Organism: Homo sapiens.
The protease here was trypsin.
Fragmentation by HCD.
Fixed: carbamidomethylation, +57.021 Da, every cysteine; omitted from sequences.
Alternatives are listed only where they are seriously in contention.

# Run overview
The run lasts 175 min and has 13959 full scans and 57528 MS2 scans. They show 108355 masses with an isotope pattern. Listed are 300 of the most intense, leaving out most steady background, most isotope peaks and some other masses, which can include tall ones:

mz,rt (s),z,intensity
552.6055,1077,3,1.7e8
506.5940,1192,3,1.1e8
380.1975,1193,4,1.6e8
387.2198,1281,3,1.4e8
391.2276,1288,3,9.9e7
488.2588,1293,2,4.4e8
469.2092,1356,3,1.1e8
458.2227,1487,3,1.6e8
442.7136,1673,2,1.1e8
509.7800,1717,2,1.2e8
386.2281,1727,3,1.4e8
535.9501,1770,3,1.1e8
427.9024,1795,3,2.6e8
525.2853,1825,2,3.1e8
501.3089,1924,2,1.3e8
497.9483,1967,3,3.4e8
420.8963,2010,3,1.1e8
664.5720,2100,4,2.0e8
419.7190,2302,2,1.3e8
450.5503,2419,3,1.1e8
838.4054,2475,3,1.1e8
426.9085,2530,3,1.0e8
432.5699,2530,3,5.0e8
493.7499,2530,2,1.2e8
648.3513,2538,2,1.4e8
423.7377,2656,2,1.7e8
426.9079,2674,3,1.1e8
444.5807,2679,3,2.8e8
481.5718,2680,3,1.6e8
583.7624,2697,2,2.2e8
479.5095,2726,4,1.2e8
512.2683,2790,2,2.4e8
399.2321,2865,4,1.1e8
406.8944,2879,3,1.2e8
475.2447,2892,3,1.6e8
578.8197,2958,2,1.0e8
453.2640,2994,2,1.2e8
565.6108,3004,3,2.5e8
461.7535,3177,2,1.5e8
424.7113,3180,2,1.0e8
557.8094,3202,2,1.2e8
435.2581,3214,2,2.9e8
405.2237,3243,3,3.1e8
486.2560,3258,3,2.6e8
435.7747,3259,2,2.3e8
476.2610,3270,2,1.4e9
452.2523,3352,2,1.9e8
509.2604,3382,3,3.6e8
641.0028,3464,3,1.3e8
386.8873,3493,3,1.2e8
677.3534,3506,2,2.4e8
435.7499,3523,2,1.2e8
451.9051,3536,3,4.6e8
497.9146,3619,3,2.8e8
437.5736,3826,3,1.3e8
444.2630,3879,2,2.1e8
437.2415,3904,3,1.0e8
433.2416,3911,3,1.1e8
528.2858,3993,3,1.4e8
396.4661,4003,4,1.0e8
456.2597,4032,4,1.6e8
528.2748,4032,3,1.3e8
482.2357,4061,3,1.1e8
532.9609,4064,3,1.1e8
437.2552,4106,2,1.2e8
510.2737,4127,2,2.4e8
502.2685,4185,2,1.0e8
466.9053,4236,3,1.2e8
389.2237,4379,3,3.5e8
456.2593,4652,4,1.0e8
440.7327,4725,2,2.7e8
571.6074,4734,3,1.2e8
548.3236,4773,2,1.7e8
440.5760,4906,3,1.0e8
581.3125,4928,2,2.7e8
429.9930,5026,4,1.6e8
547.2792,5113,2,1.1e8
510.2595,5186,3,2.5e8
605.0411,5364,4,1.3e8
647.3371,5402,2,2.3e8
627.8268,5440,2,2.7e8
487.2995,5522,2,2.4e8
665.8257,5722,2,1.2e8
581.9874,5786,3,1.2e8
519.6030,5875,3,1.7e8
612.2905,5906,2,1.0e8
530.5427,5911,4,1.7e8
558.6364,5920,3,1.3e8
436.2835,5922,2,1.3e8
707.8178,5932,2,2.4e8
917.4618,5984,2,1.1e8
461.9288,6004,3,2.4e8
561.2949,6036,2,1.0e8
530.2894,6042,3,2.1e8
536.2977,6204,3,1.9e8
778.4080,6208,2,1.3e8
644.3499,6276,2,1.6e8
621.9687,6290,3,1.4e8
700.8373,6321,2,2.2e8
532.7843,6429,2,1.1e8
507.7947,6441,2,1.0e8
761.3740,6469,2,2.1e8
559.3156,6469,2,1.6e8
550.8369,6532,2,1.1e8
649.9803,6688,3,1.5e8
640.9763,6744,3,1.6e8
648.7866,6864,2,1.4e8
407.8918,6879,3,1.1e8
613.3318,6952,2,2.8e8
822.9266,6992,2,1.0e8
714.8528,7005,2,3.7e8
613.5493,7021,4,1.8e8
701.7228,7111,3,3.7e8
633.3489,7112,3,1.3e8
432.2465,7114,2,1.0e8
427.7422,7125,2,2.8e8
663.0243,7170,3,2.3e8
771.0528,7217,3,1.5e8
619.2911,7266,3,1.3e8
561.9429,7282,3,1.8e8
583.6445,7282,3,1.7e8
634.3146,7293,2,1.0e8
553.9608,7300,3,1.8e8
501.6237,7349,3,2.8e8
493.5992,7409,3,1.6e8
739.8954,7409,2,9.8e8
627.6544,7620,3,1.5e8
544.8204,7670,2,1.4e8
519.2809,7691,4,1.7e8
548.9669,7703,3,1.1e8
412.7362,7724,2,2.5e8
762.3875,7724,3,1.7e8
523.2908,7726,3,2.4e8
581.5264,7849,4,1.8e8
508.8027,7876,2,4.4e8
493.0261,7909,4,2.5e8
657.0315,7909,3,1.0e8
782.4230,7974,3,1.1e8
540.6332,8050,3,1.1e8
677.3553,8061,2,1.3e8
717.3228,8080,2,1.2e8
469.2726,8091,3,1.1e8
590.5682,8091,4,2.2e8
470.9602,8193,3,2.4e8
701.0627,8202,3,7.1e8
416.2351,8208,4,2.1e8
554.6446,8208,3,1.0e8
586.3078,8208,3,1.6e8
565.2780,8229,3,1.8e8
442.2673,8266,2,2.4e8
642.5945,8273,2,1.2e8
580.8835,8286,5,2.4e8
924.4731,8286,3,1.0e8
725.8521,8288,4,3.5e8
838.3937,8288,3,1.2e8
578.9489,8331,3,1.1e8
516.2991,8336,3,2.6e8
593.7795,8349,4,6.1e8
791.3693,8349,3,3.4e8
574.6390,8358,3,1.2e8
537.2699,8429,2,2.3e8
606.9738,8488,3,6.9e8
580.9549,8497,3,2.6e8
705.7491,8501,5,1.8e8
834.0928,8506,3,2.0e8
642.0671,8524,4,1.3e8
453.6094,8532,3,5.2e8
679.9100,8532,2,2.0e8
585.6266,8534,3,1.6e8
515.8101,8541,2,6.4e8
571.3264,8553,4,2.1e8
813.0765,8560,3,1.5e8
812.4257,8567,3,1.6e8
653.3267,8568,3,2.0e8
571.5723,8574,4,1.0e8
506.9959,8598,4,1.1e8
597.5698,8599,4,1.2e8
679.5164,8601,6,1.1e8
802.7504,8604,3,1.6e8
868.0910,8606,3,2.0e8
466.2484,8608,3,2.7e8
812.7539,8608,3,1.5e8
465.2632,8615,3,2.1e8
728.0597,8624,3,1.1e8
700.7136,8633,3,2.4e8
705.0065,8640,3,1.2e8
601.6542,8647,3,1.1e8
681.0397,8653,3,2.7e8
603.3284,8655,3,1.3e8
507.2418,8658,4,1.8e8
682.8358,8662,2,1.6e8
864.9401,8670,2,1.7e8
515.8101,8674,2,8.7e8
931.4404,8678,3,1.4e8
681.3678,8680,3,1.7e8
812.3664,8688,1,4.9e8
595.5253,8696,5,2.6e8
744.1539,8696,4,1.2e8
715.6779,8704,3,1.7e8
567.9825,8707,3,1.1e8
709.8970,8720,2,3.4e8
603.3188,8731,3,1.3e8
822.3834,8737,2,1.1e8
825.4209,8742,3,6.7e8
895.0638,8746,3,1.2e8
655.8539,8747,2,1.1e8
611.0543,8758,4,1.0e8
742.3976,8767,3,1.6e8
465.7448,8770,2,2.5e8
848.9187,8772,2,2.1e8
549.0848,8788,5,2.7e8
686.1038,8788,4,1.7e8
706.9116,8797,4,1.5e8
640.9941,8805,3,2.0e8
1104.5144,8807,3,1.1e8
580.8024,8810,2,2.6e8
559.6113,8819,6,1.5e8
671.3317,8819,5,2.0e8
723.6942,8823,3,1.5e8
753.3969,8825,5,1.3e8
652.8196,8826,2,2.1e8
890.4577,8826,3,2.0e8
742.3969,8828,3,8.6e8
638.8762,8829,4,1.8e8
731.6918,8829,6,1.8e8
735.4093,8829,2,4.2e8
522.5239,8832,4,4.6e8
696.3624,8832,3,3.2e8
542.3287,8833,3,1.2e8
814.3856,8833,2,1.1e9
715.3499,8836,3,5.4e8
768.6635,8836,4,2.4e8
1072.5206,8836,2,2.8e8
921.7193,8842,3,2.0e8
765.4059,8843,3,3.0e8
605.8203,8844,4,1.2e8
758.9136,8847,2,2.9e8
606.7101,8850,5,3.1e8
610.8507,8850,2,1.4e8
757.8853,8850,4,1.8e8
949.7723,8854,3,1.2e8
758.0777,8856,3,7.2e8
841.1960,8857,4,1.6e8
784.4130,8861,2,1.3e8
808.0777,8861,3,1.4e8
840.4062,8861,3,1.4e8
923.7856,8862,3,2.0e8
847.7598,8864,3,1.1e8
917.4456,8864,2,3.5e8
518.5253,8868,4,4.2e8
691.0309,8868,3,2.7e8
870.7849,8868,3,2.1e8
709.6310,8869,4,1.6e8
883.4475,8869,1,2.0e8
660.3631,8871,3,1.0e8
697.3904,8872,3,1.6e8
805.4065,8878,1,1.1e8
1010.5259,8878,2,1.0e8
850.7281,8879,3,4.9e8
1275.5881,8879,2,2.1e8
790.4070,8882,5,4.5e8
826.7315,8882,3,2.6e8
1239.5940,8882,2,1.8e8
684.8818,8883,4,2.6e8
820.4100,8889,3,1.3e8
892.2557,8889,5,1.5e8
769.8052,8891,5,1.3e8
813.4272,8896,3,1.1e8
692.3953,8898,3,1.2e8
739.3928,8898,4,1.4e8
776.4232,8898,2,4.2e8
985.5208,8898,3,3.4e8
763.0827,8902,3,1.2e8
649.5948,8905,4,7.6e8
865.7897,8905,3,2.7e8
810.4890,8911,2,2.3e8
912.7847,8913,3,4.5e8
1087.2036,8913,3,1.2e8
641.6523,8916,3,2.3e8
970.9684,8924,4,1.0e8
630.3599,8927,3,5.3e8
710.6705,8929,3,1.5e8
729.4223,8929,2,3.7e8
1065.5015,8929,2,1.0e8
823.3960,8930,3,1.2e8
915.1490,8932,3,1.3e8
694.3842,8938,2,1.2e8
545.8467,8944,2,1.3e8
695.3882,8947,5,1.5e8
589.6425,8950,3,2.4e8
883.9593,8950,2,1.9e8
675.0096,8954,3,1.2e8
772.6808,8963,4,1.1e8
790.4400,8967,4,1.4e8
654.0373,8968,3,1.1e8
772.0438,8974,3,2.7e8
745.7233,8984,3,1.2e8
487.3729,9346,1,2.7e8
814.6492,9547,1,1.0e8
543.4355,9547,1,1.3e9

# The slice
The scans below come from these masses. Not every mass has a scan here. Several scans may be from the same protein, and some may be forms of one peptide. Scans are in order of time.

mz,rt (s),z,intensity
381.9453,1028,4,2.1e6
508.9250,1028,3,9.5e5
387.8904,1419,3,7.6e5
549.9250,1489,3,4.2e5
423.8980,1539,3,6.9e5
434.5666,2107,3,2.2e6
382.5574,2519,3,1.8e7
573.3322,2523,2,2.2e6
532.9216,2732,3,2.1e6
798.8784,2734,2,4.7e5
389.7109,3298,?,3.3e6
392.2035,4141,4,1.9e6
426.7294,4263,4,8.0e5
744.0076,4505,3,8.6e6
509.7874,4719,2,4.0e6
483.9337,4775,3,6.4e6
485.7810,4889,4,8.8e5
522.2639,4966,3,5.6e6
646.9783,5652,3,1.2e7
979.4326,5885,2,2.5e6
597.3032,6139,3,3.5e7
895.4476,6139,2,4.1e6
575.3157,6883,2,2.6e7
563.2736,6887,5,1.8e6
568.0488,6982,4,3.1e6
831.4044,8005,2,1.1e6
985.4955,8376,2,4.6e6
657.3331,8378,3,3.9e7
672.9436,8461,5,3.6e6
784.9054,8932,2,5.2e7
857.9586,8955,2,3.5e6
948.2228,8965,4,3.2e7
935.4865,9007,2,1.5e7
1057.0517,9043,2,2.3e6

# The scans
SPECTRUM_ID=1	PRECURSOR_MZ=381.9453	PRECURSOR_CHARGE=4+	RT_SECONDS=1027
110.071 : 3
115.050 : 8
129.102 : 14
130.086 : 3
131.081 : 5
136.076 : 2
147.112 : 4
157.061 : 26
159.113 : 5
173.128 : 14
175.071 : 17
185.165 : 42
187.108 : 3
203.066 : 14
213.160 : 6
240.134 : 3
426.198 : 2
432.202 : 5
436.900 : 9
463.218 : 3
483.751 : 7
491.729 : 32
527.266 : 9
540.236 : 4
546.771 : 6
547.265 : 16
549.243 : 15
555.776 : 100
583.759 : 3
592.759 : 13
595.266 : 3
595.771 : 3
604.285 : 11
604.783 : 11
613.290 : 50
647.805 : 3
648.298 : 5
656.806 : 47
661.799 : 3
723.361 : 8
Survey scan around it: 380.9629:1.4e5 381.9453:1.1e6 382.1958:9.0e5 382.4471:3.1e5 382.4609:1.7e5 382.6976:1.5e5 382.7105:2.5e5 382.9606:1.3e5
Peak labels: 147.112 = y1; 723.361 = y5; 483.751 = y7(2+); 527.266 = y8(2+); 555.776 = y9(2+); 613.290 = y10(2+); 656.806 = y11(2+); 213.160 = b2; 129.102 = y1-H2O; 130.086 = y1-NH3; 546.771 = y9-H2O(2+); 547.265 = y9-NH3(2+); 604.285 = y10-H2O(2+); 604.783 = y10-NH3(2+); 647.805 = y11-H2O(2+); 648.298 = y11-NH3(2+); 185.165 = a2; 157.061 = internal SS-H2O; 159.113 = internal VS-CO; 175.071 = internal SS; 187.108 = internal VS; 203.066 = internal SD; 136.076 = Y immonium
Best hit: LVSDGSSRPYRCK
Conf.: 99%
From: NADH dehydrogenase [ubiquinone] iron-sulfur protein 2, mitochondrial (NDUFS2, O75306)

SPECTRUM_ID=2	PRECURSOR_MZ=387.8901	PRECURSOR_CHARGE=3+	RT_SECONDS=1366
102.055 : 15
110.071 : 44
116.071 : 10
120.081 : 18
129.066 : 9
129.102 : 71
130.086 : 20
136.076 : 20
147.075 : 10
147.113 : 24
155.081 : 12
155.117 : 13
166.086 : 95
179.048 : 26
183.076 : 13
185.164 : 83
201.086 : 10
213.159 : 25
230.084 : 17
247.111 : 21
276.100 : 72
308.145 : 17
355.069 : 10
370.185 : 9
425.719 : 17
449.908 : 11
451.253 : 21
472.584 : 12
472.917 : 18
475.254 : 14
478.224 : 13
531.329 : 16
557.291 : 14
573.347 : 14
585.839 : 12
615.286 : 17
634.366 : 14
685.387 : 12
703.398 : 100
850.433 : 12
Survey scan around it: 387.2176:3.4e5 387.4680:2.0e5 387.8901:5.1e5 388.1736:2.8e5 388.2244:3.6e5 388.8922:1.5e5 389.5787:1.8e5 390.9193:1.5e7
Peak labels: 147.113 = y1; 703.398 = y6; 850.433 = y7; 425.719 = y7(2+); 475.254 = y8(2+); 213.159 = b2; 129.102 = y1-H2O; 130.086 = y1-NH3; 685.387 = y6-H2O; 185.164 = a2; 557.291 = internal PTTKE; 102.055 = E immonium
Best hit: VIVM[Oxidation]PTTKEK
Conf.: 90%
From: Isoleucine--tRNA ligase, mitochondrial (IARS2, Q9NSE4)

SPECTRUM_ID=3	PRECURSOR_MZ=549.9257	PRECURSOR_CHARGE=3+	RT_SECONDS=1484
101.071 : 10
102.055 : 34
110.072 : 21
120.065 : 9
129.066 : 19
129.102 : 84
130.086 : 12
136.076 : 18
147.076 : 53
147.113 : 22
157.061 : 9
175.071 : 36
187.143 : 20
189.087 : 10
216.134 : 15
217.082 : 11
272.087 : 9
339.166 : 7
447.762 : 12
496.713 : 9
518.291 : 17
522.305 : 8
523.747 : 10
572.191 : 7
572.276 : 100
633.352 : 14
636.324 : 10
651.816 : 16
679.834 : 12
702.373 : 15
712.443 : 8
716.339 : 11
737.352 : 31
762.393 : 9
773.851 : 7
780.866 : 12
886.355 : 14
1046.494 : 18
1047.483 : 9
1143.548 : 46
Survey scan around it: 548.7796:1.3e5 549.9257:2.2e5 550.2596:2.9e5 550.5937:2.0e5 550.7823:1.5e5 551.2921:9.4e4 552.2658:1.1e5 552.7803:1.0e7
Peak labels: 120.065 = y1; 702.373 = y6; 1046.494 = y9; 523.747 = y9(2+); 1143.548 = y10; 572.276 = y10(2+); 636.324 = y11(2+); 679.834 = y12(2+); 737.352 = y13(2+); 780.866 = y14(2+); 175.071 = b2; 102.055 = y1-H2O; 157.061 = b2-H2O; 272.087 = b3-H2O; 147.076 = a2; 189.087 = internal SE-CO; 216.134 = internal SK; 217.082 = internal SE
Best hit: SSDSKPPSCSERPLT
Conf.: 99%
From: Rho GTPase-activating protein 26 (ARHGAP26, Q9UNA1)

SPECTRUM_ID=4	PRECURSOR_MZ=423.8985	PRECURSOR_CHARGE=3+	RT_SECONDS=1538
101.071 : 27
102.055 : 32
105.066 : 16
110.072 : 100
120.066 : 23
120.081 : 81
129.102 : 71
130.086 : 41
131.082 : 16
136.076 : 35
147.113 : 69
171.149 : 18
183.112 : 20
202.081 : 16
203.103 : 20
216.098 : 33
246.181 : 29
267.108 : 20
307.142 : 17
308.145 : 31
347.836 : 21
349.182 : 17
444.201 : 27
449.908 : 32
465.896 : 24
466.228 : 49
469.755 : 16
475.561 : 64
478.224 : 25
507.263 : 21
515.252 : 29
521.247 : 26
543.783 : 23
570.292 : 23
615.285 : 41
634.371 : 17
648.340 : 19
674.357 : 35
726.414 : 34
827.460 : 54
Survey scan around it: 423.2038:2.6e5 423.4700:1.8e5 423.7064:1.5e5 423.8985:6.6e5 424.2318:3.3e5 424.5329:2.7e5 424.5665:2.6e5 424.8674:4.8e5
Peak labels: 147.113 = y1; 246.181 = y2; 726.414 = y6; 827.460 = y7; 129.102 = y1-H2O; 130.086 = y1-NH3; 469.755 = y8-NH3(2+); 570.292 = y10-NH3(2+); 101.071 = Q immonium; 102.055 = E immonium; 110.072 = H immonium
Best hit: INSQTTEHIVK
Conf.: 80%
Next best: none of these (20%)
From: Isoleucine--tRNA ligase, mitochondrial (IARS2, Q9NSE4), if the peptide is right

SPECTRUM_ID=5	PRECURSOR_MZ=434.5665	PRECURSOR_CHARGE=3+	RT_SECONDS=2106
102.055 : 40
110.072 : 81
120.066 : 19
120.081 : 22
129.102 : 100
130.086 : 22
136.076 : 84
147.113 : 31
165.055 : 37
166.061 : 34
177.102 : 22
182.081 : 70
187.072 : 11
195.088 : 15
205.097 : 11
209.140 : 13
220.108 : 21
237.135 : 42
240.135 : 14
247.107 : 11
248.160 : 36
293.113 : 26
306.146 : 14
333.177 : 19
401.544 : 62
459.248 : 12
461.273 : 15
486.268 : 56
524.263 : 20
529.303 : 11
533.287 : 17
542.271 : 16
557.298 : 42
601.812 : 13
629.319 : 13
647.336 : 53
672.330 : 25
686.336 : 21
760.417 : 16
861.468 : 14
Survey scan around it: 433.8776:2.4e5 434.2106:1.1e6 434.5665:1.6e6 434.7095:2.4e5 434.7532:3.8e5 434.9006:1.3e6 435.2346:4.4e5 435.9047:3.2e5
Peak labels: 147.113 = y1; 333.177 = y3; 461.273 = y4; 647.336 = y6; 760.417 = y7; 861.468 = y8; 533.287 = y10(2+); 601.812 = y11(2+); 401.544 = y11(3+); 237.135 = b2; 542.271 = b5; 129.102 = y1-H2O; 130.086 = y1-NH3; 629.319 = y6-H2O; 524.263 = b5-H2O; 209.140 = a2; 306.146 = internal GFT; 102.055 = E immonium; 110.072 = H immonium; 120.081 = F immonium
Best hit: VHGFTLGEKGEK
Conf.: 99%
From: Isoleucine--tRNA ligase, mitochondrial (IARS2, Q9NSE4)

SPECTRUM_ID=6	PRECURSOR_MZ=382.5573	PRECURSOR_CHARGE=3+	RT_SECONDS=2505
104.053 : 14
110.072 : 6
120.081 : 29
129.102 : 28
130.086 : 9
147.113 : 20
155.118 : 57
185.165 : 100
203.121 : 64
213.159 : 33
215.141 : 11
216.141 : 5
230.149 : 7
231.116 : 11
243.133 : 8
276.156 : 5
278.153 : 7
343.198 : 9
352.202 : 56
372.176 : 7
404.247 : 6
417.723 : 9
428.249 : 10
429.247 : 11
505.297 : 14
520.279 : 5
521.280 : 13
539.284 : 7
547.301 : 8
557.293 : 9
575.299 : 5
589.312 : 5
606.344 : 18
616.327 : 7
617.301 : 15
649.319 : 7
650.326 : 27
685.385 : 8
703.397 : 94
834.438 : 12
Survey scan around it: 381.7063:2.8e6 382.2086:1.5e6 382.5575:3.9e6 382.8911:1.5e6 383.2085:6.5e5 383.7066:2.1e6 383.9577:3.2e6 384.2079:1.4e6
Against scan 2, this peptide measures about 16.00 Da lighter. Shared peaks include scan 2's b2, y1 and y6. Moved by the same mass, divided by the ion's charge: that scan's y7 to 834.438, y7(2+) to 417.723.
Peak labels: 147.113 = y1; 276.156 = y2; 404.247 = y3; 505.297 = y4; 606.344 = y5; 703.397 = y6; 352.202 = y6(2+); 834.438 = y7; 417.723 = y7(2+); 213.159 = b2; 129.102 = y1-H2O; 130.086 = y1-NH3; 685.385 = y6-H2O; 343.198 = y6-H2O(2+); 185.165 = a2; 203.121 = internal VM-CO; 230.149 = internal TK; 231.116 = internal VM; 428.249 = internal PTTK; 557.293 = internal PTTKE; 104.053 = M immonium
Best hit: VIVMPTTKEK
Conf.: 99%
From: Isoleucine--tRNA ligase, mitochondrial (IARS2, Q9NSE4)

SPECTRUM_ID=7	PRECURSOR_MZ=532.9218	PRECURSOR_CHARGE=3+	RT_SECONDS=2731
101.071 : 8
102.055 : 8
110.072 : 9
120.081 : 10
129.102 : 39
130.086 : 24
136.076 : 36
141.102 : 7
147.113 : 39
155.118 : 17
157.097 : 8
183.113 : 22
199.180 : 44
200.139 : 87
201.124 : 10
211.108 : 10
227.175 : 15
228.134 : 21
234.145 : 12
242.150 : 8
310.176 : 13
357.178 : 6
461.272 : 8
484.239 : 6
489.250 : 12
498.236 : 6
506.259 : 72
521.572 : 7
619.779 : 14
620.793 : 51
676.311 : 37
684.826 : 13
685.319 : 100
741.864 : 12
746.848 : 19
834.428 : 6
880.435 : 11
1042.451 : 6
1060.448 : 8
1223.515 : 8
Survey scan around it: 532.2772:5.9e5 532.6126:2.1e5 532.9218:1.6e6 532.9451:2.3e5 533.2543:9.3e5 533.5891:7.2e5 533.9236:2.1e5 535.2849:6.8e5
Peak labels: 147.113 = y1; 310.176 = y2; 484.239 = y4; 506.259 = y8(2+); 620.793 = y11(2+); 685.319 = y12(2+); 741.864 = y13(2+); 228.134 = b2; 357.178 = b3; 129.102 = y1-H2O; 130.086 = y1-NH3; 676.311 = y12-H2O(2+); 211.108 = b2-NH3; 200.139 = a2; 102.055 = E immonium; 136.076 = Y immonium
Best hit: NLEGGDIREESSYK
Conf.: 99%
From: Isoleucine--tRNA ligase, mitochondrial (IARS2, Q9NSE4)

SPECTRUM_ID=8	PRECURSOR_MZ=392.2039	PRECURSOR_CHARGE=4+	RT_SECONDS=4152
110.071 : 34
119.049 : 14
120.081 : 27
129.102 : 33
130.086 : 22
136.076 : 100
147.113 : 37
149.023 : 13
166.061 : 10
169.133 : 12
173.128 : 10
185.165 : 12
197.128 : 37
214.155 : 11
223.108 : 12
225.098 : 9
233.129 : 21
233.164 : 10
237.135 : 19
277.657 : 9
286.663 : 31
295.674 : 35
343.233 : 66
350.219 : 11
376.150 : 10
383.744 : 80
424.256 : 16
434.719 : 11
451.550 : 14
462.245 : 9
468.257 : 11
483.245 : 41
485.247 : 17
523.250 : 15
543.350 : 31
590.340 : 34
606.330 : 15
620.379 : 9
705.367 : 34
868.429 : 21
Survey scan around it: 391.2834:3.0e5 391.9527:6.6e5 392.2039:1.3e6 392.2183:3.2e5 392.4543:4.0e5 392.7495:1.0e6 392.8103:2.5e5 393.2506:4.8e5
Peak labels: 147.113 = y1; 590.340 = y4; 295.674 = y4(2+); 705.367 = y5; 868.429 = y6; 434.719 = y6(2+); 483.245 = y7(2+); 451.550 = y10(3+); 350.219 = b3; 129.102 = y1-H2O; 130.086 = y1-NH3; 185.165 = a2; 225.098 = internal HS; 237.135 = internal VH; 376.150 = internal PYD; 110.071 = H immonium; 136.076 = Y immonium
Best hit: LVHSYPYDWRTK selected as M+1
Conf.: 99%
From: Isoleucine--tRNA ligase, mitochondrial (IARS2, Q9NSE4)

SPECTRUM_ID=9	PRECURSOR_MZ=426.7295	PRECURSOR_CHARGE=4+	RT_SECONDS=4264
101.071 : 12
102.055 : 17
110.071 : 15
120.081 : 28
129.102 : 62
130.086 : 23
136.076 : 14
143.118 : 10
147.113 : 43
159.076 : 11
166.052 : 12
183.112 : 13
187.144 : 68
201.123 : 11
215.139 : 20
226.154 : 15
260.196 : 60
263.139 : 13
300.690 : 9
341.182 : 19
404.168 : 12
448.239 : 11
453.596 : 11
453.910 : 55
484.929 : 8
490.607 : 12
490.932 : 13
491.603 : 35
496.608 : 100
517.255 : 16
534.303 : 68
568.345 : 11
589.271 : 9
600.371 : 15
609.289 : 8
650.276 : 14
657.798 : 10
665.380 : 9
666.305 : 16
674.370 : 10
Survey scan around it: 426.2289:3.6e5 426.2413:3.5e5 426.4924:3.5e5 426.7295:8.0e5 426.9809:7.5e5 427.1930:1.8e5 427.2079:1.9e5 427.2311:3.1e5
Peak labels: 147.113 = y1; 260.196 = y2; 600.371 = y5; 300.690 = y5(2+); 674.370 = y11(2+); 517.255 = b8(2+); 129.102 = y1-H2O; 130.086 = y1-NH3; 341.182 = internal PKD; 102.055 = E immonium; 136.076 = Y immonium
Best hit: LNEYRLDEAPKDIK
Conf.: 90%
From: Ubiquitin-like modifier-activating enzyme ATG7 (ATG7, O95352)

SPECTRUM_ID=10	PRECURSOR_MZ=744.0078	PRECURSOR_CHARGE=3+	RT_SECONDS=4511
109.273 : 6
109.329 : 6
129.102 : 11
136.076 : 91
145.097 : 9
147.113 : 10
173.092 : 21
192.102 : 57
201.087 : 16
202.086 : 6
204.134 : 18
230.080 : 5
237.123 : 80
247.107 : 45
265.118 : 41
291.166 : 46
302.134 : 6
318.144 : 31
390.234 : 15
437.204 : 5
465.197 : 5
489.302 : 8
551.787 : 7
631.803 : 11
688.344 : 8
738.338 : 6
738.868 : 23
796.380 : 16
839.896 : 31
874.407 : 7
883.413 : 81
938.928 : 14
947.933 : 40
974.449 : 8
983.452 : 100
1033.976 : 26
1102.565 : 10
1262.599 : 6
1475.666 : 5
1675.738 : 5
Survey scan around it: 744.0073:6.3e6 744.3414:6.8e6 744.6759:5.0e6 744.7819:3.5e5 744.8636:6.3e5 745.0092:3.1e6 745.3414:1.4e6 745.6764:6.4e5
Peak labels: 147.113 = y1; 204.134 = y2; 291.166 = y3; 390.234 = y4; 489.302 = y5; 1102.565 = y10; 551.787 = y10(2+); 1262.599 = y11; 631.803 = y11(2+); 688.344 = y12(2+); 738.868 = y13(2+); 796.380 = y14(2+); 839.896 = y15(2+); 883.413 = y16(2+); 947.933 = y17(2+); 983.452 = y18(2+); 1033.976 = y19(2+); 265.118 = b2; 465.197 = b4; 129.102 = y1-H2O; 874.407 = y16-H2O(2+); 938.928 = y17-H2O(2+); 974.449 = y18-H2O(2+); 247.107 = b2-H2O; 318.144 = b3-H2O; 237.123 = a2; 437.204 = a4; 738.338 = p-NH3(3+); 145.097 = internal TA-CO; 173.092 = internal TA; 201.087 = internal AE; 302.134 = internal TAE; 136.076 = Y immonium
Best hit: YTAESSDTLCPRCAEVVSGK
Conf.: 99%
From: Isoleucine--tRNA ligase, mitochondrial (IARS2, Q9NSE4)

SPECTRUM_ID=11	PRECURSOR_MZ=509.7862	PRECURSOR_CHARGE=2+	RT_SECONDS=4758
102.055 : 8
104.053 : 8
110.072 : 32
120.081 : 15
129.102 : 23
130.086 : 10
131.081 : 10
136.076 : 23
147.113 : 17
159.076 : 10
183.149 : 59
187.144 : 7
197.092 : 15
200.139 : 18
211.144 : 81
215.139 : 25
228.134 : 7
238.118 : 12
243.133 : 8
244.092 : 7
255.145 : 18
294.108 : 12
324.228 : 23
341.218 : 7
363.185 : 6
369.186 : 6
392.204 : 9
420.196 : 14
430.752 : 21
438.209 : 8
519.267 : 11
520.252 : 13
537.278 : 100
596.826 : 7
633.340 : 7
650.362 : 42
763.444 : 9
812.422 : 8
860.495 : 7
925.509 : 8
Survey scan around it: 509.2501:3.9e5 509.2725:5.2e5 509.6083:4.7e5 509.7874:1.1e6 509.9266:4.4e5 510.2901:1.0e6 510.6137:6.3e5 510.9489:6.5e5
Peak labels: 255.145 = y2; 369.186 = y3; 537.278 = y5; 650.362 = y6; 763.444 = y7; 860.495 = y8; 430.752 = y8(2+); 159.076 = b2; 520.252 = y5-NH3; 633.340 = y6-NH3; 238.118 = b3-H2O; 131.081 = a2; 228.134 = a3; 183.149 = internal PL-CO; 211.144 = internal PL; 324.228 = internal PLL; 420.196 = internal PANH; 110.072 = H immonium
Best hit: ASPLLPANHV
Conf.: 99%
From: Isoleucine--tRNA ligase, mitochondrial (IARS2, Q9NSE4)

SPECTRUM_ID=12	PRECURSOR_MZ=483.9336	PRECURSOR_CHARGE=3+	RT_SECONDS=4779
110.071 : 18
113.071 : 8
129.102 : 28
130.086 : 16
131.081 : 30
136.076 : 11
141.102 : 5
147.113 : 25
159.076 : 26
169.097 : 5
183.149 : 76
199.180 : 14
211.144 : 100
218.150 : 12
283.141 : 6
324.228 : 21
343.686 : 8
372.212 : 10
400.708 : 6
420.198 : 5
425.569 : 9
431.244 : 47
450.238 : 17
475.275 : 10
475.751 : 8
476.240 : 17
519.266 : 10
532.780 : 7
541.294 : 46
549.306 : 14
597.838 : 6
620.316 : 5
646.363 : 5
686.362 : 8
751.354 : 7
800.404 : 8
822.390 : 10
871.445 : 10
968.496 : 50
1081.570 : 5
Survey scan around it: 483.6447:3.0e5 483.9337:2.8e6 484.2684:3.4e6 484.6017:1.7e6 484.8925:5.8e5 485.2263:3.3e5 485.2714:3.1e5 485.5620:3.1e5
Against scan 11, the neutral mass is about 431.22 Da heavier. Shared peaks include scan 11's b2. Shifted by that mass, divided by the ion's charge: that scan's y2 to 686.362 (y6 here), y3 to 800.404 (y7 here), y5 to 968.496 (y9 here), y8(2+) to 646.363 (y12(2+) here).
Peak labels: 147.113 = y1; 218.150 = y2; 450.238 = y4; 549.306 = y5; 686.362 = y6; 343.686 = y6(2+); 800.404 = y7; 400.708 = y7(2+); 871.445 = y8; 968.496 = y9; 541.294 = y10(2+); 597.838 = y11(2+); 646.363 = y12(2+); 431.244 = y12(3+); 159.076 = b2; 129.102 = y1-H2O; 130.086 = y1-NH3; 475.751 = y9-H2O(2+); 476.240 = y9-NH3(2+); 532.780 = y10-NH3(2+); 131.081 = a2; 141.102 = internal PA-CO; 169.097 = internal PA; 183.149 = internal PL-CO; 211.144 = internal PL; 283.141 = internal PAN; 324.228 = internal PLL; 420.198 = internal PANH; 519.266 = internal PANHV; 620.316 = internal PANHVT; 110.071 = H immonium
Best hit: ASPLLPANHVTMAK
Conf.: 99%
From: Isoleucine--tRNA ligase, mitochondrial (IARS2, Q9NSE4)

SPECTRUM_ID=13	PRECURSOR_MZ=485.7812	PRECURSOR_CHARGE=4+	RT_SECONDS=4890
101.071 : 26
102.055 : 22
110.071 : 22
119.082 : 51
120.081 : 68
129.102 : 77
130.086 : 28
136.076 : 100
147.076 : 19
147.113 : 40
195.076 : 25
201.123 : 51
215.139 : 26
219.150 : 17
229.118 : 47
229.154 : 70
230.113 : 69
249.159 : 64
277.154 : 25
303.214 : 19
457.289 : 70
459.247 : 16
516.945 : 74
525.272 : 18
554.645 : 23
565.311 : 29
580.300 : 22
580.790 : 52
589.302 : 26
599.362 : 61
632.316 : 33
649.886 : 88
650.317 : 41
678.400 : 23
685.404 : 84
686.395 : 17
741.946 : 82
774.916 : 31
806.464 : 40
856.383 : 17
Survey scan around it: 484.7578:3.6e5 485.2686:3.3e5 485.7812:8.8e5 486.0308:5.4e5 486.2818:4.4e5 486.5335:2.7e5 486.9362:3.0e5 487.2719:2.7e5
Peak labels: 147.113 = y1; 599.362 = y11(2+); 649.886 = y12(2+); 685.404 = y13(2+); 741.946 = y14(2+); 806.464 = y15(2+); 230.113 = b2; 129.102 = y1-H2O; 130.086 = y1-NH3; 101.071 = Q immonium; 102.055 = E immonium
Best hit: TQVELATGQLGLRRAAQK
Conf.: 90%
From: DDB1- and CUL4-associated factor 11 (DCAF11, Q8TEB1)

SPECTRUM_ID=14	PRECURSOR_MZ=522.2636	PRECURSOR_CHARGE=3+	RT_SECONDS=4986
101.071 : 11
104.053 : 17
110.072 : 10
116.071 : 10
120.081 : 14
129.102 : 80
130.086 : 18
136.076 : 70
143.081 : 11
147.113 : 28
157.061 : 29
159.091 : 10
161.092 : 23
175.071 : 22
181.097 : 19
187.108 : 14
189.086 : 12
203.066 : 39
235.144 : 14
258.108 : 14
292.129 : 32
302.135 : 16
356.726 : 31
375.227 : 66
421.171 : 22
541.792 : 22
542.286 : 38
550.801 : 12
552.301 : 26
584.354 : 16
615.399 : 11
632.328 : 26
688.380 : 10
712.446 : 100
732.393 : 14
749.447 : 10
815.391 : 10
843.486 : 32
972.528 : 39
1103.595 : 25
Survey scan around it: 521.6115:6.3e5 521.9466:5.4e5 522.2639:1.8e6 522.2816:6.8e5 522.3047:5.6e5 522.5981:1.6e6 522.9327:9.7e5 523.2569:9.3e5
Peak labels: 147.113 = y1; 615.399 = y5; 712.446 = y6; 356.726 = y6(2+); 843.486 = y7; 972.528 = y8; 550.801 = y9(2+); 632.328 = y10(2+); 203.066 = b2; 302.135 = b3; 129.102 = y1-H2O; 130.086 = y1-NH3; 541.792 = y9-H2O(2+); 542.286 = y9-NH3(2+); 175.071 = a2; 258.108 = internal QE; 292.129 = internal YQ; 421.171 = internal YQE; 101.071 = Q immonium; 104.053 = M immonium; 136.076 = Y immonium
Best hit: SDVYQEMPAQLRK
Conf.: 99%
From: 2-oxoisovalerate dehydrogenase subunit alpha, mitochondrial (BCKDHA, P12694)

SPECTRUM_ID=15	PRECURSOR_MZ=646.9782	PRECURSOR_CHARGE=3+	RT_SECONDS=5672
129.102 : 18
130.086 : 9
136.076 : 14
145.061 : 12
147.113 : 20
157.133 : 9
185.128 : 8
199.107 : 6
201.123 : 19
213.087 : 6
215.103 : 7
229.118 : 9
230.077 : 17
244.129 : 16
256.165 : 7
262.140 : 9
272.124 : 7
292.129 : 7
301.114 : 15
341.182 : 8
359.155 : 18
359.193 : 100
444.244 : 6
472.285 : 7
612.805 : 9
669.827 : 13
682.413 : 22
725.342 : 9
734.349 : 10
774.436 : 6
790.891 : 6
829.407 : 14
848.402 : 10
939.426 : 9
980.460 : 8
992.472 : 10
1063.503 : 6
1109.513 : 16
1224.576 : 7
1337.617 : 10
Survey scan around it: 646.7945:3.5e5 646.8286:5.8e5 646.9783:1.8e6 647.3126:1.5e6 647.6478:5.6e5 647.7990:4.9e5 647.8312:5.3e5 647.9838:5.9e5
Peak labels: 147.113 = y1; 262.140 = y2; 359.193 = y3; 682.413 = y6; 612.805 = y11(2+); 669.827 = y12(2+); 734.349 = y13(2+); 790.891 = y14(2+); 848.402 = y15(2+); 145.061 = b2; 244.129 = b3; 359.155 = b4; 129.102 = y1-H2O; 130.086 = y1-NH3; 341.182 = y3-H2O; 725.342 = y13-H2O(2+); 201.123 = internal DL-CO; 213.087 = internal PD; 215.103 = internal VD; 229.118 = internal DL; 272.124 = internal GVD; 301.114 = internal ENG
Best hit: SGVDLENGTCSHPLIPDK
Conf.: 99%
From: Isoleucine--tRNA ligase, mitochondrial (IARS2, Q9NSE4)

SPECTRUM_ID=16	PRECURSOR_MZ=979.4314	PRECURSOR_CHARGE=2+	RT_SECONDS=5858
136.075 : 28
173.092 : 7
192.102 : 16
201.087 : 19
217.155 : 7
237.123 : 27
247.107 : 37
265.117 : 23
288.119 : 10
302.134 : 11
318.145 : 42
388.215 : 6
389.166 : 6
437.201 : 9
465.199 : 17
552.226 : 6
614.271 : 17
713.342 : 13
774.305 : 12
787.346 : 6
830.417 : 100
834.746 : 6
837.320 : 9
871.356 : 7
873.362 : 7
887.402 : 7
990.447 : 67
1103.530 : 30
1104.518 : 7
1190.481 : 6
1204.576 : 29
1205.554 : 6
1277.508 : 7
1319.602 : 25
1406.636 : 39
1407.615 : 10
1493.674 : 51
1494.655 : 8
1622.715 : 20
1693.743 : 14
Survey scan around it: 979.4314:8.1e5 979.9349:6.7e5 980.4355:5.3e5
Compared with scan 10, the neutral mass is about 272.15 Da lighter. The peaks in common include that scan's b2 and b4. Moved by the same mass: that scan's y5 to 217.155 (y2 here), y10 to 830.417 (y7 here), y11 to 990.447 (y8 here).
Peak labels: 217.155 = y2; 830.417 = y7; 990.447 = y8; 1103.530 = y9; 1204.576 = y10; 1319.602 = y11; 1406.636 = y12; 1493.674 = y13; 1622.715 = y14; 1693.743 = y15; 265.117 = b2; 465.199 = b4; 552.226 = b5; 871.356 = b15(2+); 247.107 = b2-H2O; 318.145 = b3-H2O; 837.320 = b8-H2O; 237.123 = a2; 437.201 = a4; 173.092 = internal TA; 201.087 = internal AE; 288.119 = internal AES; 302.134 = internal TAE; 389.166 = internal TAES; 614.271 = internal PRCAE; 713.342 = internal PRCAEV; 136.075 = Y immonium
Best hit: YTAESSDTLCPRCAEVV
Conf.: 99%
From: Isoleucine--tRNA ligase, mitochondrial (IARS2, Q9NSE4)

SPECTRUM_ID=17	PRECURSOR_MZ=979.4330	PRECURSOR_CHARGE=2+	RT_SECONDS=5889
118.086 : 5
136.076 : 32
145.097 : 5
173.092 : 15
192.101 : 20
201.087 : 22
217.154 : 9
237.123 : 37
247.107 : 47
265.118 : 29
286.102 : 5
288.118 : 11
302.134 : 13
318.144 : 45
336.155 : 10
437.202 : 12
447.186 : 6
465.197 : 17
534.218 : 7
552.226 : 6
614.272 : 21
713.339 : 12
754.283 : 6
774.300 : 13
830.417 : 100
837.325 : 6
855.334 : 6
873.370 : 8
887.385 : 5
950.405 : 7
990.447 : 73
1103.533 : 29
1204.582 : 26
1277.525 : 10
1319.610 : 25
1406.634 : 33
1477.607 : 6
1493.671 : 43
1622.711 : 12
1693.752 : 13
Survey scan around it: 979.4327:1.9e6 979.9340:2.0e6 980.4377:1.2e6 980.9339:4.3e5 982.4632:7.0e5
Same precursor as scan 16. The peaks in common include scan 16's y8, y9, y10, y11, y12, y13, y14 and y15.
Peak labels: 118.086 = y1; 217.154 = y2; 830.417 = y7; 990.447 = y8; 1103.533 = y9; 1204.582 = y10; 1319.610 = y11; 1406.634 = y12; 1493.671 = y13; 1622.711 = y14; 1693.752 = y15; 265.118 = b2; 336.155 = b3; 465.197 = b4; 552.226 = b5; 754.283 = b7; 855.334 = b8; 247.107 = b2-H2O; 318.144 = b3-H2O; 447.186 = b4-H2O; 534.218 = b5-H2O; 837.325 = b8-H2O; 950.405 = b9-H2O; 237.123 = a2; 437.202 = a4; 145.097 = internal TA-CO; 173.092 = internal TA; 201.087 = internal AE; 288.118 = internal AES; 302.134 = internal TAE; 614.272 = internal PRCAE; 713.339 = internal PRCAEV; 136.076 = Y immonium
Best hit: YTAESSDTLCPRCAEVV
Conf.: 99%
From: Isoleucine--tRNA ligase, mitochondrial (IARS2, Q9NSE4)

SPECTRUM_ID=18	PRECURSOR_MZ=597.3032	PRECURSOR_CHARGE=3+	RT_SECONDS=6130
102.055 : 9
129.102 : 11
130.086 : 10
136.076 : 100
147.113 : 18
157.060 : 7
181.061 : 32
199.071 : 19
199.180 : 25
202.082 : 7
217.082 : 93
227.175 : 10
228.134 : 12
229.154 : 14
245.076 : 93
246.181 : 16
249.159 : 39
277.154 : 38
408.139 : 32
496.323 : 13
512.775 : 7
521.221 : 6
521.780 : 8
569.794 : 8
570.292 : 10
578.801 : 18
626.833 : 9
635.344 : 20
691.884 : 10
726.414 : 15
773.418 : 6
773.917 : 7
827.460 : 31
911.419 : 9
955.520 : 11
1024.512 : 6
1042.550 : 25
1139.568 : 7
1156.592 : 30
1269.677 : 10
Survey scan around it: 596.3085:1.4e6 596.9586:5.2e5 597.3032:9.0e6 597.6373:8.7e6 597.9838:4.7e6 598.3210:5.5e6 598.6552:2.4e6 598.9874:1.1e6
Peak labels: 147.113 = y1; 246.181 = y2; 496.323 = y4; 726.414 = y6; 827.460 = y7; 955.520 = y8; 1042.550 = y9; 521.780 = y9(2+); 1156.592 = y10; 578.801 = y10(2+); 1269.677 = y11; 635.344 = y11(2+); 691.884 = y12(2+); 773.418 = y13(2+); 245.076 = b2; 408.139 = b3; 521.221 = b4; 129.102 = y1-H2O; 130.086 = y1-NH3; 229.154 = y2-NH3; 512.775 = y9-H2O(2+); 1139.568 = y10-NH3; 569.794 = y10-H2O(2+); 570.292 = y10-NH3(2+); 626.833 = y11-NH3(2+); 217.082 = a2; 199.180 = internal LI-CO; 202.082 = internal NS; 227.175 = internal LI; 228.134 = internal IN; 249.159 = internal YL-CO; 277.154 = internal YL; 102.055 = E immonium; 136.076 = Y immonium; 773.917 = y13(2+)+i
Best hit: DEYLINSQTTEHIVK
Conf.: 99%
From: Isoleucine--tRNA ligase, mitochondrial (IARS2, Q9NSE4)

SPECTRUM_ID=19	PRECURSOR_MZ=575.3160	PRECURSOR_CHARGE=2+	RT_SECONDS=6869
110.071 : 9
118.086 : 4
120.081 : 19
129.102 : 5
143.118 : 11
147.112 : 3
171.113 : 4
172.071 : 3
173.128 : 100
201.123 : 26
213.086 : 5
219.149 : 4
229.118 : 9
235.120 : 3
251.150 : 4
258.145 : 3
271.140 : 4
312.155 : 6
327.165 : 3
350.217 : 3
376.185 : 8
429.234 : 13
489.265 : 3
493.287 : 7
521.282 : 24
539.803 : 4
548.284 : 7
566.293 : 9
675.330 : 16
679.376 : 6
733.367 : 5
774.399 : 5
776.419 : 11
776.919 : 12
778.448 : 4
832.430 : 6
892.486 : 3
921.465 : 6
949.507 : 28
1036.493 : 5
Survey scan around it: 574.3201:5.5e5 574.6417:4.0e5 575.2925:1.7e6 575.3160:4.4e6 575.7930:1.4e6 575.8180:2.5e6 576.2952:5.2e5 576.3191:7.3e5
Peak labels: 118.086 = y1; 429.234 = y4; 566.293 = y5; 679.376 = y6; 778.448 = y7; 892.486 = y8; 949.507 = y9; 201.123 = b2; 258.145 = b3; 548.284 = y5-H2O; 173.128 = a2; 143.118 = internal LG-CO; 171.113 = internal LG; 172.071 = internal GN; 213.086 = internal PD; 235.120 = internal HP; 251.150 = internal IH; 271.140 = internal GNV; 312.155 = internal PDV; 350.217 = internal VIH; 110.071 = H immonium
Best hit: SLGNVIHPDVV
Conf.: 99%
From: Isoleucine--tRNA ligase, mitochondrial (IARS2, Q9NSE4)

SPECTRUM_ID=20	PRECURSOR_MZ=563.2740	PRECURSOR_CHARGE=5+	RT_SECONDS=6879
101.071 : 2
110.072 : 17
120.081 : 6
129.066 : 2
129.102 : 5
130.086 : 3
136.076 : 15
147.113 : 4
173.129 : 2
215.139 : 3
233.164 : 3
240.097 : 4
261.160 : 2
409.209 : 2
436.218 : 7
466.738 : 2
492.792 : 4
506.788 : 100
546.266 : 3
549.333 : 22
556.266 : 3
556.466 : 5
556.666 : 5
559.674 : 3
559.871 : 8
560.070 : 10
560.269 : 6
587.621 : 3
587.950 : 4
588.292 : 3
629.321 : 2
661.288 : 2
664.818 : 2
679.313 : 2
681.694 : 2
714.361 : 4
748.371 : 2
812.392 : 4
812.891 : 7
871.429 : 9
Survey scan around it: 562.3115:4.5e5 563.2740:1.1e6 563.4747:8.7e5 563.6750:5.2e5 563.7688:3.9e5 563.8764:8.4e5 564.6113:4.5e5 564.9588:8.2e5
Peak labels: 147.113 = y1; 409.209 = y3; 546.266 = y4; 661.288 = y5; 871.429 = y7; 436.218 = y7(2+); 679.313 = y11(2+); 129.102 = y1-H2O; 130.086 = y1-NH3; 240.097 = b2-NH3; 466.738 = b8-H2O(2+); 748.371 = b13-NH3(2+); 812.392 = b14-H2O(2+); 812.891 = b14-NH3(2+); 101.071 = a1; 559.674 = p-H2O(5+); 559.871 = p-NH3(5+); 110.072 = H immonium; 120.081 = F immonium; 136.076 = Y immonium; 560.070 = p-NH3(5+)+i; 560.269 = p-NH3(5+)+2i
Best hit: QQESLARHLQTYGEHYPLDHFDK
Conf.: 90%
From: 2-oxoisovalerate dehydrogenase subunit alpha, mitochondrial (BCKDHA, P12694)

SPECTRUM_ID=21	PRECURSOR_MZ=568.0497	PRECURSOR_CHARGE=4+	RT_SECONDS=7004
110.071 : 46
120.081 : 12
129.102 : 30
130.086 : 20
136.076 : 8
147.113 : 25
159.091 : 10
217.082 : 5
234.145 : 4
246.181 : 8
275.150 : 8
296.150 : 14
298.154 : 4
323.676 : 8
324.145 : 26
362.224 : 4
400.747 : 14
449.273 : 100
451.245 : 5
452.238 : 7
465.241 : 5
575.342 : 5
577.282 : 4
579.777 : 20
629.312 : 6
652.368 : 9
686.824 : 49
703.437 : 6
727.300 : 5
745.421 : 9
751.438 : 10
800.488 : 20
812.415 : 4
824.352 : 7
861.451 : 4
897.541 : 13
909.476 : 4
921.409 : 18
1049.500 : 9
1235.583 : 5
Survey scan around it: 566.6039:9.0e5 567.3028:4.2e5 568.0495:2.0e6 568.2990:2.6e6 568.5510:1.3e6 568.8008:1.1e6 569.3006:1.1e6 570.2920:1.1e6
Peak labels: 147.113 = y1; 246.181 = y2; 575.342 = y5; 703.437 = y6; 800.488 = y7; 400.747 = y7(2+); 897.541 = y8; 449.273 = y8(2+); 812.415 = y14(2+); 909.476 = y16(2+); 324.145 = b2; 452.238 = b3; 275.150 = b4(2+); 323.676 = b5(2+); 465.241 = b7(2+); 579.777 = b9(2+); 629.312 = b10(2+); 686.824 = b11(2+); 129.102 = y1-H2O; 130.086 = y1-NH3; 296.150 = a2; 217.082 = internal DT; 652.368 = internal PPKDTI; 727.300 = internal PWNDVD; 110.071 = H immonium; 159.091 = W immonium
Best hit: HWKPPPWNDVDPPKDTIVK
Conf.: 99%
From: NADH dehydrogenase [ubiquinone] iron-sulfur protein 2, mitochondrial (NDUFS2, O75306)

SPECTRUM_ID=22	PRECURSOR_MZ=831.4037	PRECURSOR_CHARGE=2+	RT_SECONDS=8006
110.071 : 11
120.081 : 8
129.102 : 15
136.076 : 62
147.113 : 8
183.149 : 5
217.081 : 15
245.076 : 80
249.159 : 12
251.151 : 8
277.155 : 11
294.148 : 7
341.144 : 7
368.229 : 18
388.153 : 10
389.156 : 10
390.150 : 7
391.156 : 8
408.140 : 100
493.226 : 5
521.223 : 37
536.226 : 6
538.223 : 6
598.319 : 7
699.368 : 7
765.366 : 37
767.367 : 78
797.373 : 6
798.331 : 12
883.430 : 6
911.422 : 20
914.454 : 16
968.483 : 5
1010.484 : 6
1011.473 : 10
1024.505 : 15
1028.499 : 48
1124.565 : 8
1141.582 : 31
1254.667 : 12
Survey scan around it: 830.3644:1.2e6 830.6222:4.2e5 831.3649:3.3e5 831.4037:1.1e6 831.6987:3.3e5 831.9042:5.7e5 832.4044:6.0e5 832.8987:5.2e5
Relative to scan 18, this peptide measures about 128.09 Da lighter. The peaks in common include scan 18's b2, b3 and b4. Shifted by that mass: scan 18's y4 to 368.229 (y3 here), y6 to 598.319 (y5 here), y7 to 699.368 (y6 here), y9 to 914.454 (y8 here), y10 to 1028.499 (y9 here).
Peak labels: 368.229 = y3; 598.319 = y5; 699.368 = y6; 914.454 = y8; 1028.499 = y9; 1141.582 = y10; 1254.667 = y11; 245.076 = b2; 408.140 = b3; 521.223 = b4; 1010.484 = y9-H2O; 1011.473 = y9-NH3; 1124.565 = y10-NH3; 217.081 = a2; 493.226 = a4; 249.159 = internal YL-CO; 251.151 = internal HI; 277.155 = internal YL; 110.071 = H immonium; 136.076 = Y immonium
Best hit: DEYLINSQTTEHIV
Conf.: 99%
From: Isoleucine--tRNA ligase, mitochondrial (IARS2, Q9NSE4)

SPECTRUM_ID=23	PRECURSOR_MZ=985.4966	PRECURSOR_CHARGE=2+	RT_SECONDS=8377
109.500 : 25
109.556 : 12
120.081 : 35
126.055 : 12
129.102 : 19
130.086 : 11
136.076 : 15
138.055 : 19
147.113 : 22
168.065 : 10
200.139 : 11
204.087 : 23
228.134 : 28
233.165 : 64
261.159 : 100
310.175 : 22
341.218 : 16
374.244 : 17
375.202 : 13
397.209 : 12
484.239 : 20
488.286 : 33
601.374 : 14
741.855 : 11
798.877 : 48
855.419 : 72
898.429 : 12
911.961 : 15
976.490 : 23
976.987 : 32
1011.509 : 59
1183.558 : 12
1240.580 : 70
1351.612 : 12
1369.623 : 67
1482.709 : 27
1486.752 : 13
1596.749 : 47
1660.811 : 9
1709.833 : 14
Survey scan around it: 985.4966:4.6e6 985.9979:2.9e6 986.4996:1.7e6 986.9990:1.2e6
Compared with scan 7, this peptide measures about 373.24 Da heavier. Shared peaks include that scan's y1, y2, y4 and y13(2+). Shifted by that mass: that scan's b2 to 601.374 (b5 here).
Peak labels: 147.113 = y1; 310.175 = y2; 397.209 = y3; 484.239 = y4; 898.429 = y7; 1011.509 = y8; 1183.558 = y10; 1240.580 = y11; 1369.623 = y12; 1482.709 = y13; 741.855 = y13(2+); 1596.749 = y14; 798.877 = y14(2+); 1709.833 = y15; 855.419 = y15(2+); 911.961 = y16(2+); 261.159 = b2; 374.244 = b3; 488.286 = b4; 601.374 = b5; 1486.752 = b13; 1660.811 = b15; 129.102 = y1-H2O; 130.086 = y1-NH3; 1351.612 = y12-H2O; 233.165 = a2; 976.490 = p-H2O(2+); 976.987 = p-NH3(2+); 200.139 = internal IN-CO; 228.134 = internal IN; 341.218 = internal LIN; 120.081 = F immonium; 136.076 = Y immonium
Best hit: FLINLEGGDIREESSYK
Conf.: 99%
From: Isoleucine--tRNA ligase, mitochondrial (IARS2, Q9NSE4)

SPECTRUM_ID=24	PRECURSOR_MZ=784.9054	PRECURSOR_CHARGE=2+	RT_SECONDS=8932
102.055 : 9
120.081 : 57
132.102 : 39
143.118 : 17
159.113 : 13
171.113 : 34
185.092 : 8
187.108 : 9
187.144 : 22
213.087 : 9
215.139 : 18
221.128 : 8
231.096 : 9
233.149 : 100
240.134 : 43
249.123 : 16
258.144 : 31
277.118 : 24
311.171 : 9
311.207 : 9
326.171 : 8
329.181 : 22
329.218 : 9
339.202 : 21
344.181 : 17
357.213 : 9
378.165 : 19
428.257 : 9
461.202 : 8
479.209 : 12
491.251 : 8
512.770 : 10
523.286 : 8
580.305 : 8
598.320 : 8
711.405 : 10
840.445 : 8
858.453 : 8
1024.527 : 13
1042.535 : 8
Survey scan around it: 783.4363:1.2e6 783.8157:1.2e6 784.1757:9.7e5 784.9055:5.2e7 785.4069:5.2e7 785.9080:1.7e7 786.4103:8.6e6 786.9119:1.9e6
Peak labels: 132.102 = y1; 233.149 = y2; 171.113 = b2; 258.144 = b3; 357.213 = b4; 858.453 = b9; 215.139 = y2-H2O; 344.181 = y3-H2O; 491.251 = y4-H2O; 240.134 = b3-H2O; 339.202 = b4-H2O; 598.320 = b7-H2O; 711.405 = b8-H2O; 840.445 = b9-H2O; 1042.535 = b11-H2O; 143.118 = a2; 329.218 = a4; 159.113 = internal SV-CO; 187.108 = internal SV; 213.087 = internal ET-H2O; 221.128 = internal TF-CO; 231.096 = internal ET; 249.123 = internal TF; 277.118 = internal FE; 329.181 = internal ASVA; 378.165 = internal TFE; 479.209 = internal ETTF; 102.055 = E immonium; 120.081 = F immonium
Best hit: VASVASTLETTFETI
Conf.: 99%
From: Isoleucine--tRNA ligase, mitochondrial (IARS2, Q9NSE4)

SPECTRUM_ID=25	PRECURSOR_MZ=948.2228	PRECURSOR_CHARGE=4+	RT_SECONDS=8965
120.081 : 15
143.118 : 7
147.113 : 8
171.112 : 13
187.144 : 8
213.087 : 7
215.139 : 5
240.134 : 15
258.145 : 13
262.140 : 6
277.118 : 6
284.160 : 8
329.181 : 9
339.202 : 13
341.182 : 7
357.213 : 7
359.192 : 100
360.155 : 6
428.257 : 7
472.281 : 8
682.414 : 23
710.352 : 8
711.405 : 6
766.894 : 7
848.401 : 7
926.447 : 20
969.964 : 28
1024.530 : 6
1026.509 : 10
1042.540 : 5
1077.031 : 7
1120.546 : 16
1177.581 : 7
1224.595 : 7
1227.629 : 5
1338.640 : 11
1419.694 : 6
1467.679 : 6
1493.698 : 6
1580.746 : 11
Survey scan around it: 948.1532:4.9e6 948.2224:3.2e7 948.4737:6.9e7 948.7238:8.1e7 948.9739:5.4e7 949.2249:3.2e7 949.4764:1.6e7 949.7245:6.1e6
Against scan 15, the neutral mass is about 1850.95 Da heavier. The peaks in common include that scan's y1, y2, y3, y6 and y15(2+).
Peak labels: 147.113 = y1; 262.140 = y2; 359.192 = y3; 472.281 = y4; 682.414 = y6; 1224.595 = y11; 1338.640 = y12; 1467.679 = y13; 848.401 = y15(2+); 926.447 = y17(2+); 969.964 = y18(2+); 1026.509 = y19(2+); 1077.031 = y20(2+); 1120.546 = y21(2+); 171.112 = b2; 258.145 = b3; 357.213 = b4; 341.182 = y3-H2O; 240.134 = b3-H2O; 339.202 = b4-H2O; 711.405 = b8-H2O; 1042.540 = b11-H2O; 1419.694 = b14-H2O; 143.118 = a2; 187.144 = internal TL-CO; 213.087 = internal PD; 215.139 = internal TL; 277.118 = internal FE; 329.181 = internal ASVA; 120.081 = F immonium
Best hit: VASVASTLETTFETISTLSGVDLENGTCSHPLIPDK
Conf.: 99%
From: Isoleucine--tRNA ligase, mitochondrial (IARS2, Q9NSE4)

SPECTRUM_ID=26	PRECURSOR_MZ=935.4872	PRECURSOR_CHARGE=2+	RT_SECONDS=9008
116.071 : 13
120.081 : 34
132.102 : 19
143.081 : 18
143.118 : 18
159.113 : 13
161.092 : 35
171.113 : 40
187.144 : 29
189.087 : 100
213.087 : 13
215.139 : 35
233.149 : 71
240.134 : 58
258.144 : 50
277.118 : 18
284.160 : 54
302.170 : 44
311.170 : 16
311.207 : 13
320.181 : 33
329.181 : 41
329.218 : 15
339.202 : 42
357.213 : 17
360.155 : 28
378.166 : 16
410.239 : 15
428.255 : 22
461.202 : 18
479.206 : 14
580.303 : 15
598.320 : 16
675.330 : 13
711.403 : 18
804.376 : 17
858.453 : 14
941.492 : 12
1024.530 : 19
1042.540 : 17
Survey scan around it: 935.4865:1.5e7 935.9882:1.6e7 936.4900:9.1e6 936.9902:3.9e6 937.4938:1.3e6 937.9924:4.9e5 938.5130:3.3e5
Against scan 24, this peptide measures about 301.16 Da heavier. The peaks in common include that scan's b2, b3, b4, b9, y1 and y2.
Peak labels: 132.102 = y1; 233.149 = y2; 320.181 = y3; 171.113 = b2; 258.144 = b3; 357.213 = b4; 858.453 = b9; 215.139 = y2-H2O; 302.170 = y3-H2O; 240.134 = b3-H2O; 339.202 = b4-H2O; 410.239 = b5-H2O; 598.320 = b7-H2O; 711.403 = b8-H2O; 941.492 = b10-H2O; 1042.540 = b11-H2O; 143.118 = a2; 329.218 = a4; 161.092 = internal ST-CO; 189.087 = internal ST; 277.118 = internal FE; 329.181 = internal ASVA; 360.155 = internal TFE-H2O; 378.166 = internal TFE; 120.081 = F immonium
Best hit: VASVASTLETTFETISTL
Conf.: 90%
From: Isoleucine--tRNA ligase, mitochondrial (IARS2, Q9NSE4)

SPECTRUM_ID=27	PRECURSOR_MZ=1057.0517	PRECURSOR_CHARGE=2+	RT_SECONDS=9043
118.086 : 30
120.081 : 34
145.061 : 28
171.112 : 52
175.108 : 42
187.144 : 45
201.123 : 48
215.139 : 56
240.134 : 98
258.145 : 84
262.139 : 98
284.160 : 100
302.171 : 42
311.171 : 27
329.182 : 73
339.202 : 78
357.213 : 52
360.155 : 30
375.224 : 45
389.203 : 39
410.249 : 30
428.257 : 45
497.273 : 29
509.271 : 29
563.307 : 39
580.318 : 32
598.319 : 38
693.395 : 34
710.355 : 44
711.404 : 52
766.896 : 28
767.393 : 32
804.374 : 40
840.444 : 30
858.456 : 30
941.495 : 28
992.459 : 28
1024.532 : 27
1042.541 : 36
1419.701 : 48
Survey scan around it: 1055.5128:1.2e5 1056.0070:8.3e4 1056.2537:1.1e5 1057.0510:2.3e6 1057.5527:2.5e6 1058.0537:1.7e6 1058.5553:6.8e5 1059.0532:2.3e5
Compared with scan 26, the neutral mass is about 243.13 Da heavier. Shared peaks include that scan's b2, b3, b4 and b9. Moved by the same mass: scan 26's y1 to 375.224 (y4 here), y3 to 563.307 (y6 here).
Peak labels: 118.086 = y1; 175.108 = y2; 262.139 = y3; 375.224 = y4; 563.307 = y6; 171.112 = b2; 258.145 = b3; 357.213 = b4; 858.456 = b9; 240.134 = b3-H2O; 339.202 = b4-H2O; 497.273 = b6-H2O; 598.319 = b7-H2O; 711.404 = b8-H2O; 840.444 = b9-H2O; 941.495 = b10-H2O; 1042.541 = b11-H2O; 1419.701 = b14-H2O; 145.061 = internal SG; 187.144 = internal TL-CO; 201.123 = internal IS; 215.139 = internal TL; 284.160 = internal STL-H2O; 302.171 = internal STL; 329.182 = internal ASVA; 389.203 = internal STLS; 120.081 = F immonium
Best hit: VASVASTLETTFETISTLSGV
Conf.: 99%
From: Isoleucine--tRNA ligase, mitochondrial (IARS2, Q9NSE4)

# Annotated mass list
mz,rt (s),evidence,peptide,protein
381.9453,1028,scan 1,LVSDGSSRPYRCK,NDUFS2
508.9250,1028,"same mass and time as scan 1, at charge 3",LVSDGSSRPYRCK,NDUFS2
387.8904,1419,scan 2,VIVM[Oxidation]PTTKEK,IARS2
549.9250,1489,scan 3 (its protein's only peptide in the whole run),SSDSKPPSCSERPLT,ARHGAP26 (rests on one peptide)
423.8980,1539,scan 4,INSQTTEHIVK (uncertain),"IARS2, if the peptide is right"
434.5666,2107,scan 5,VHGFTLGEKGEK,IARS2
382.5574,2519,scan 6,VIVMPTTKEK,IARS2
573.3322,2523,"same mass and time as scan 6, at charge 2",VIVMPTTKEK,IARS2
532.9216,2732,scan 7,NLEGGDIREESSYK,IARS2
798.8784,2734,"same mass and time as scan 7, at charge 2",NLEGGDIREESSYK,IARS2
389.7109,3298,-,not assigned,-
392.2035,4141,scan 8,LVHSYPYDWRTK selected as M+1,IARS2
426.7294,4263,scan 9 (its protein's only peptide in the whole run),LNEYRLDEAPKDIK,ATG7 (rests on one peptide)
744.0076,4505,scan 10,YTAESSDTLCPRCAEVVSGK,IARS2
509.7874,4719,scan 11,ASPLLPANHV,IARS2
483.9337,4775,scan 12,ASPLLPANHVTMAK,IARS2
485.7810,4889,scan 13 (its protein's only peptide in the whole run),TQVELATGQLGLRRAAQK,DCAF11 (rests on one peptide)
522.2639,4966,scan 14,SDVYQEMPAQLRK,BCKDHA
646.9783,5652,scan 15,SGVDLENGTCSHPLIPDK,IARS2
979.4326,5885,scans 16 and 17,YTAESSDTLCPRCAEVV,IARS2
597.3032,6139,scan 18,DEYLINSQTTEHIVK,IARS2
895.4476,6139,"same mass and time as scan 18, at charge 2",DEYLINSQTTEHIVK,IARS2
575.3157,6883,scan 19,SLGNVIHPDVV,IARS2
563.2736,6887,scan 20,QQESLARHLQTYGEHYPLDHFDK,BCKDHA
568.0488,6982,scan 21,HWKPPPWNDVDPPKDTIVK,NDUFS2
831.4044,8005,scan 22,DEYLINSQTTEHIV,IARS2
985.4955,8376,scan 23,FLINLEGGDIREESSYK,IARS2
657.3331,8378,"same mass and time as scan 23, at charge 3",FLINLEGGDIREESSYK,IARS2
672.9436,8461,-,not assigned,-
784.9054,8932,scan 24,VASVASTLETTFETI,IARS2
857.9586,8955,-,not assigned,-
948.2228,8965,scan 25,VASVASTLETTFETISTLSGVDLENGTCSHPLIPDK,IARS2
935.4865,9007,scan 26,VASVASTLETTFETISTL,IARS2
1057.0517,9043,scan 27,VASVASTLETTFETISTLSGV,IARS2

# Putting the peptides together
- Scans 1 and 21: 2 peptides of NADH dehydrogenase [ubiquinone] iron-sulfur protein 2, mitochondrial (NDUFS2, O75306). These scans cover residues 60-78 and 411-423 of its 463 residues.
- Scans 2, 5, 6, 7, 8, 10, 11, 12, 15, 16, 17, 18, 19, 22, 23, 24, 25, 26 and 27: 17 peptides of Isoleucine--tRNA ligase, mitochondrial (IARS2, Q9NSE4). These scans cover residues 337-386, 459-470, 541-555, 653-664, 668-678, 960-986 and 993-1012 of its 1012 residues. Scan 4 may belong here too.
- Scans 14 and 20: 2 peptides of 2-oxoisovalerate dehydrogenase subunit alpha, mitochondrial (BCKDHA, P12694). These scans cover residues 410-445 of its 445 residues.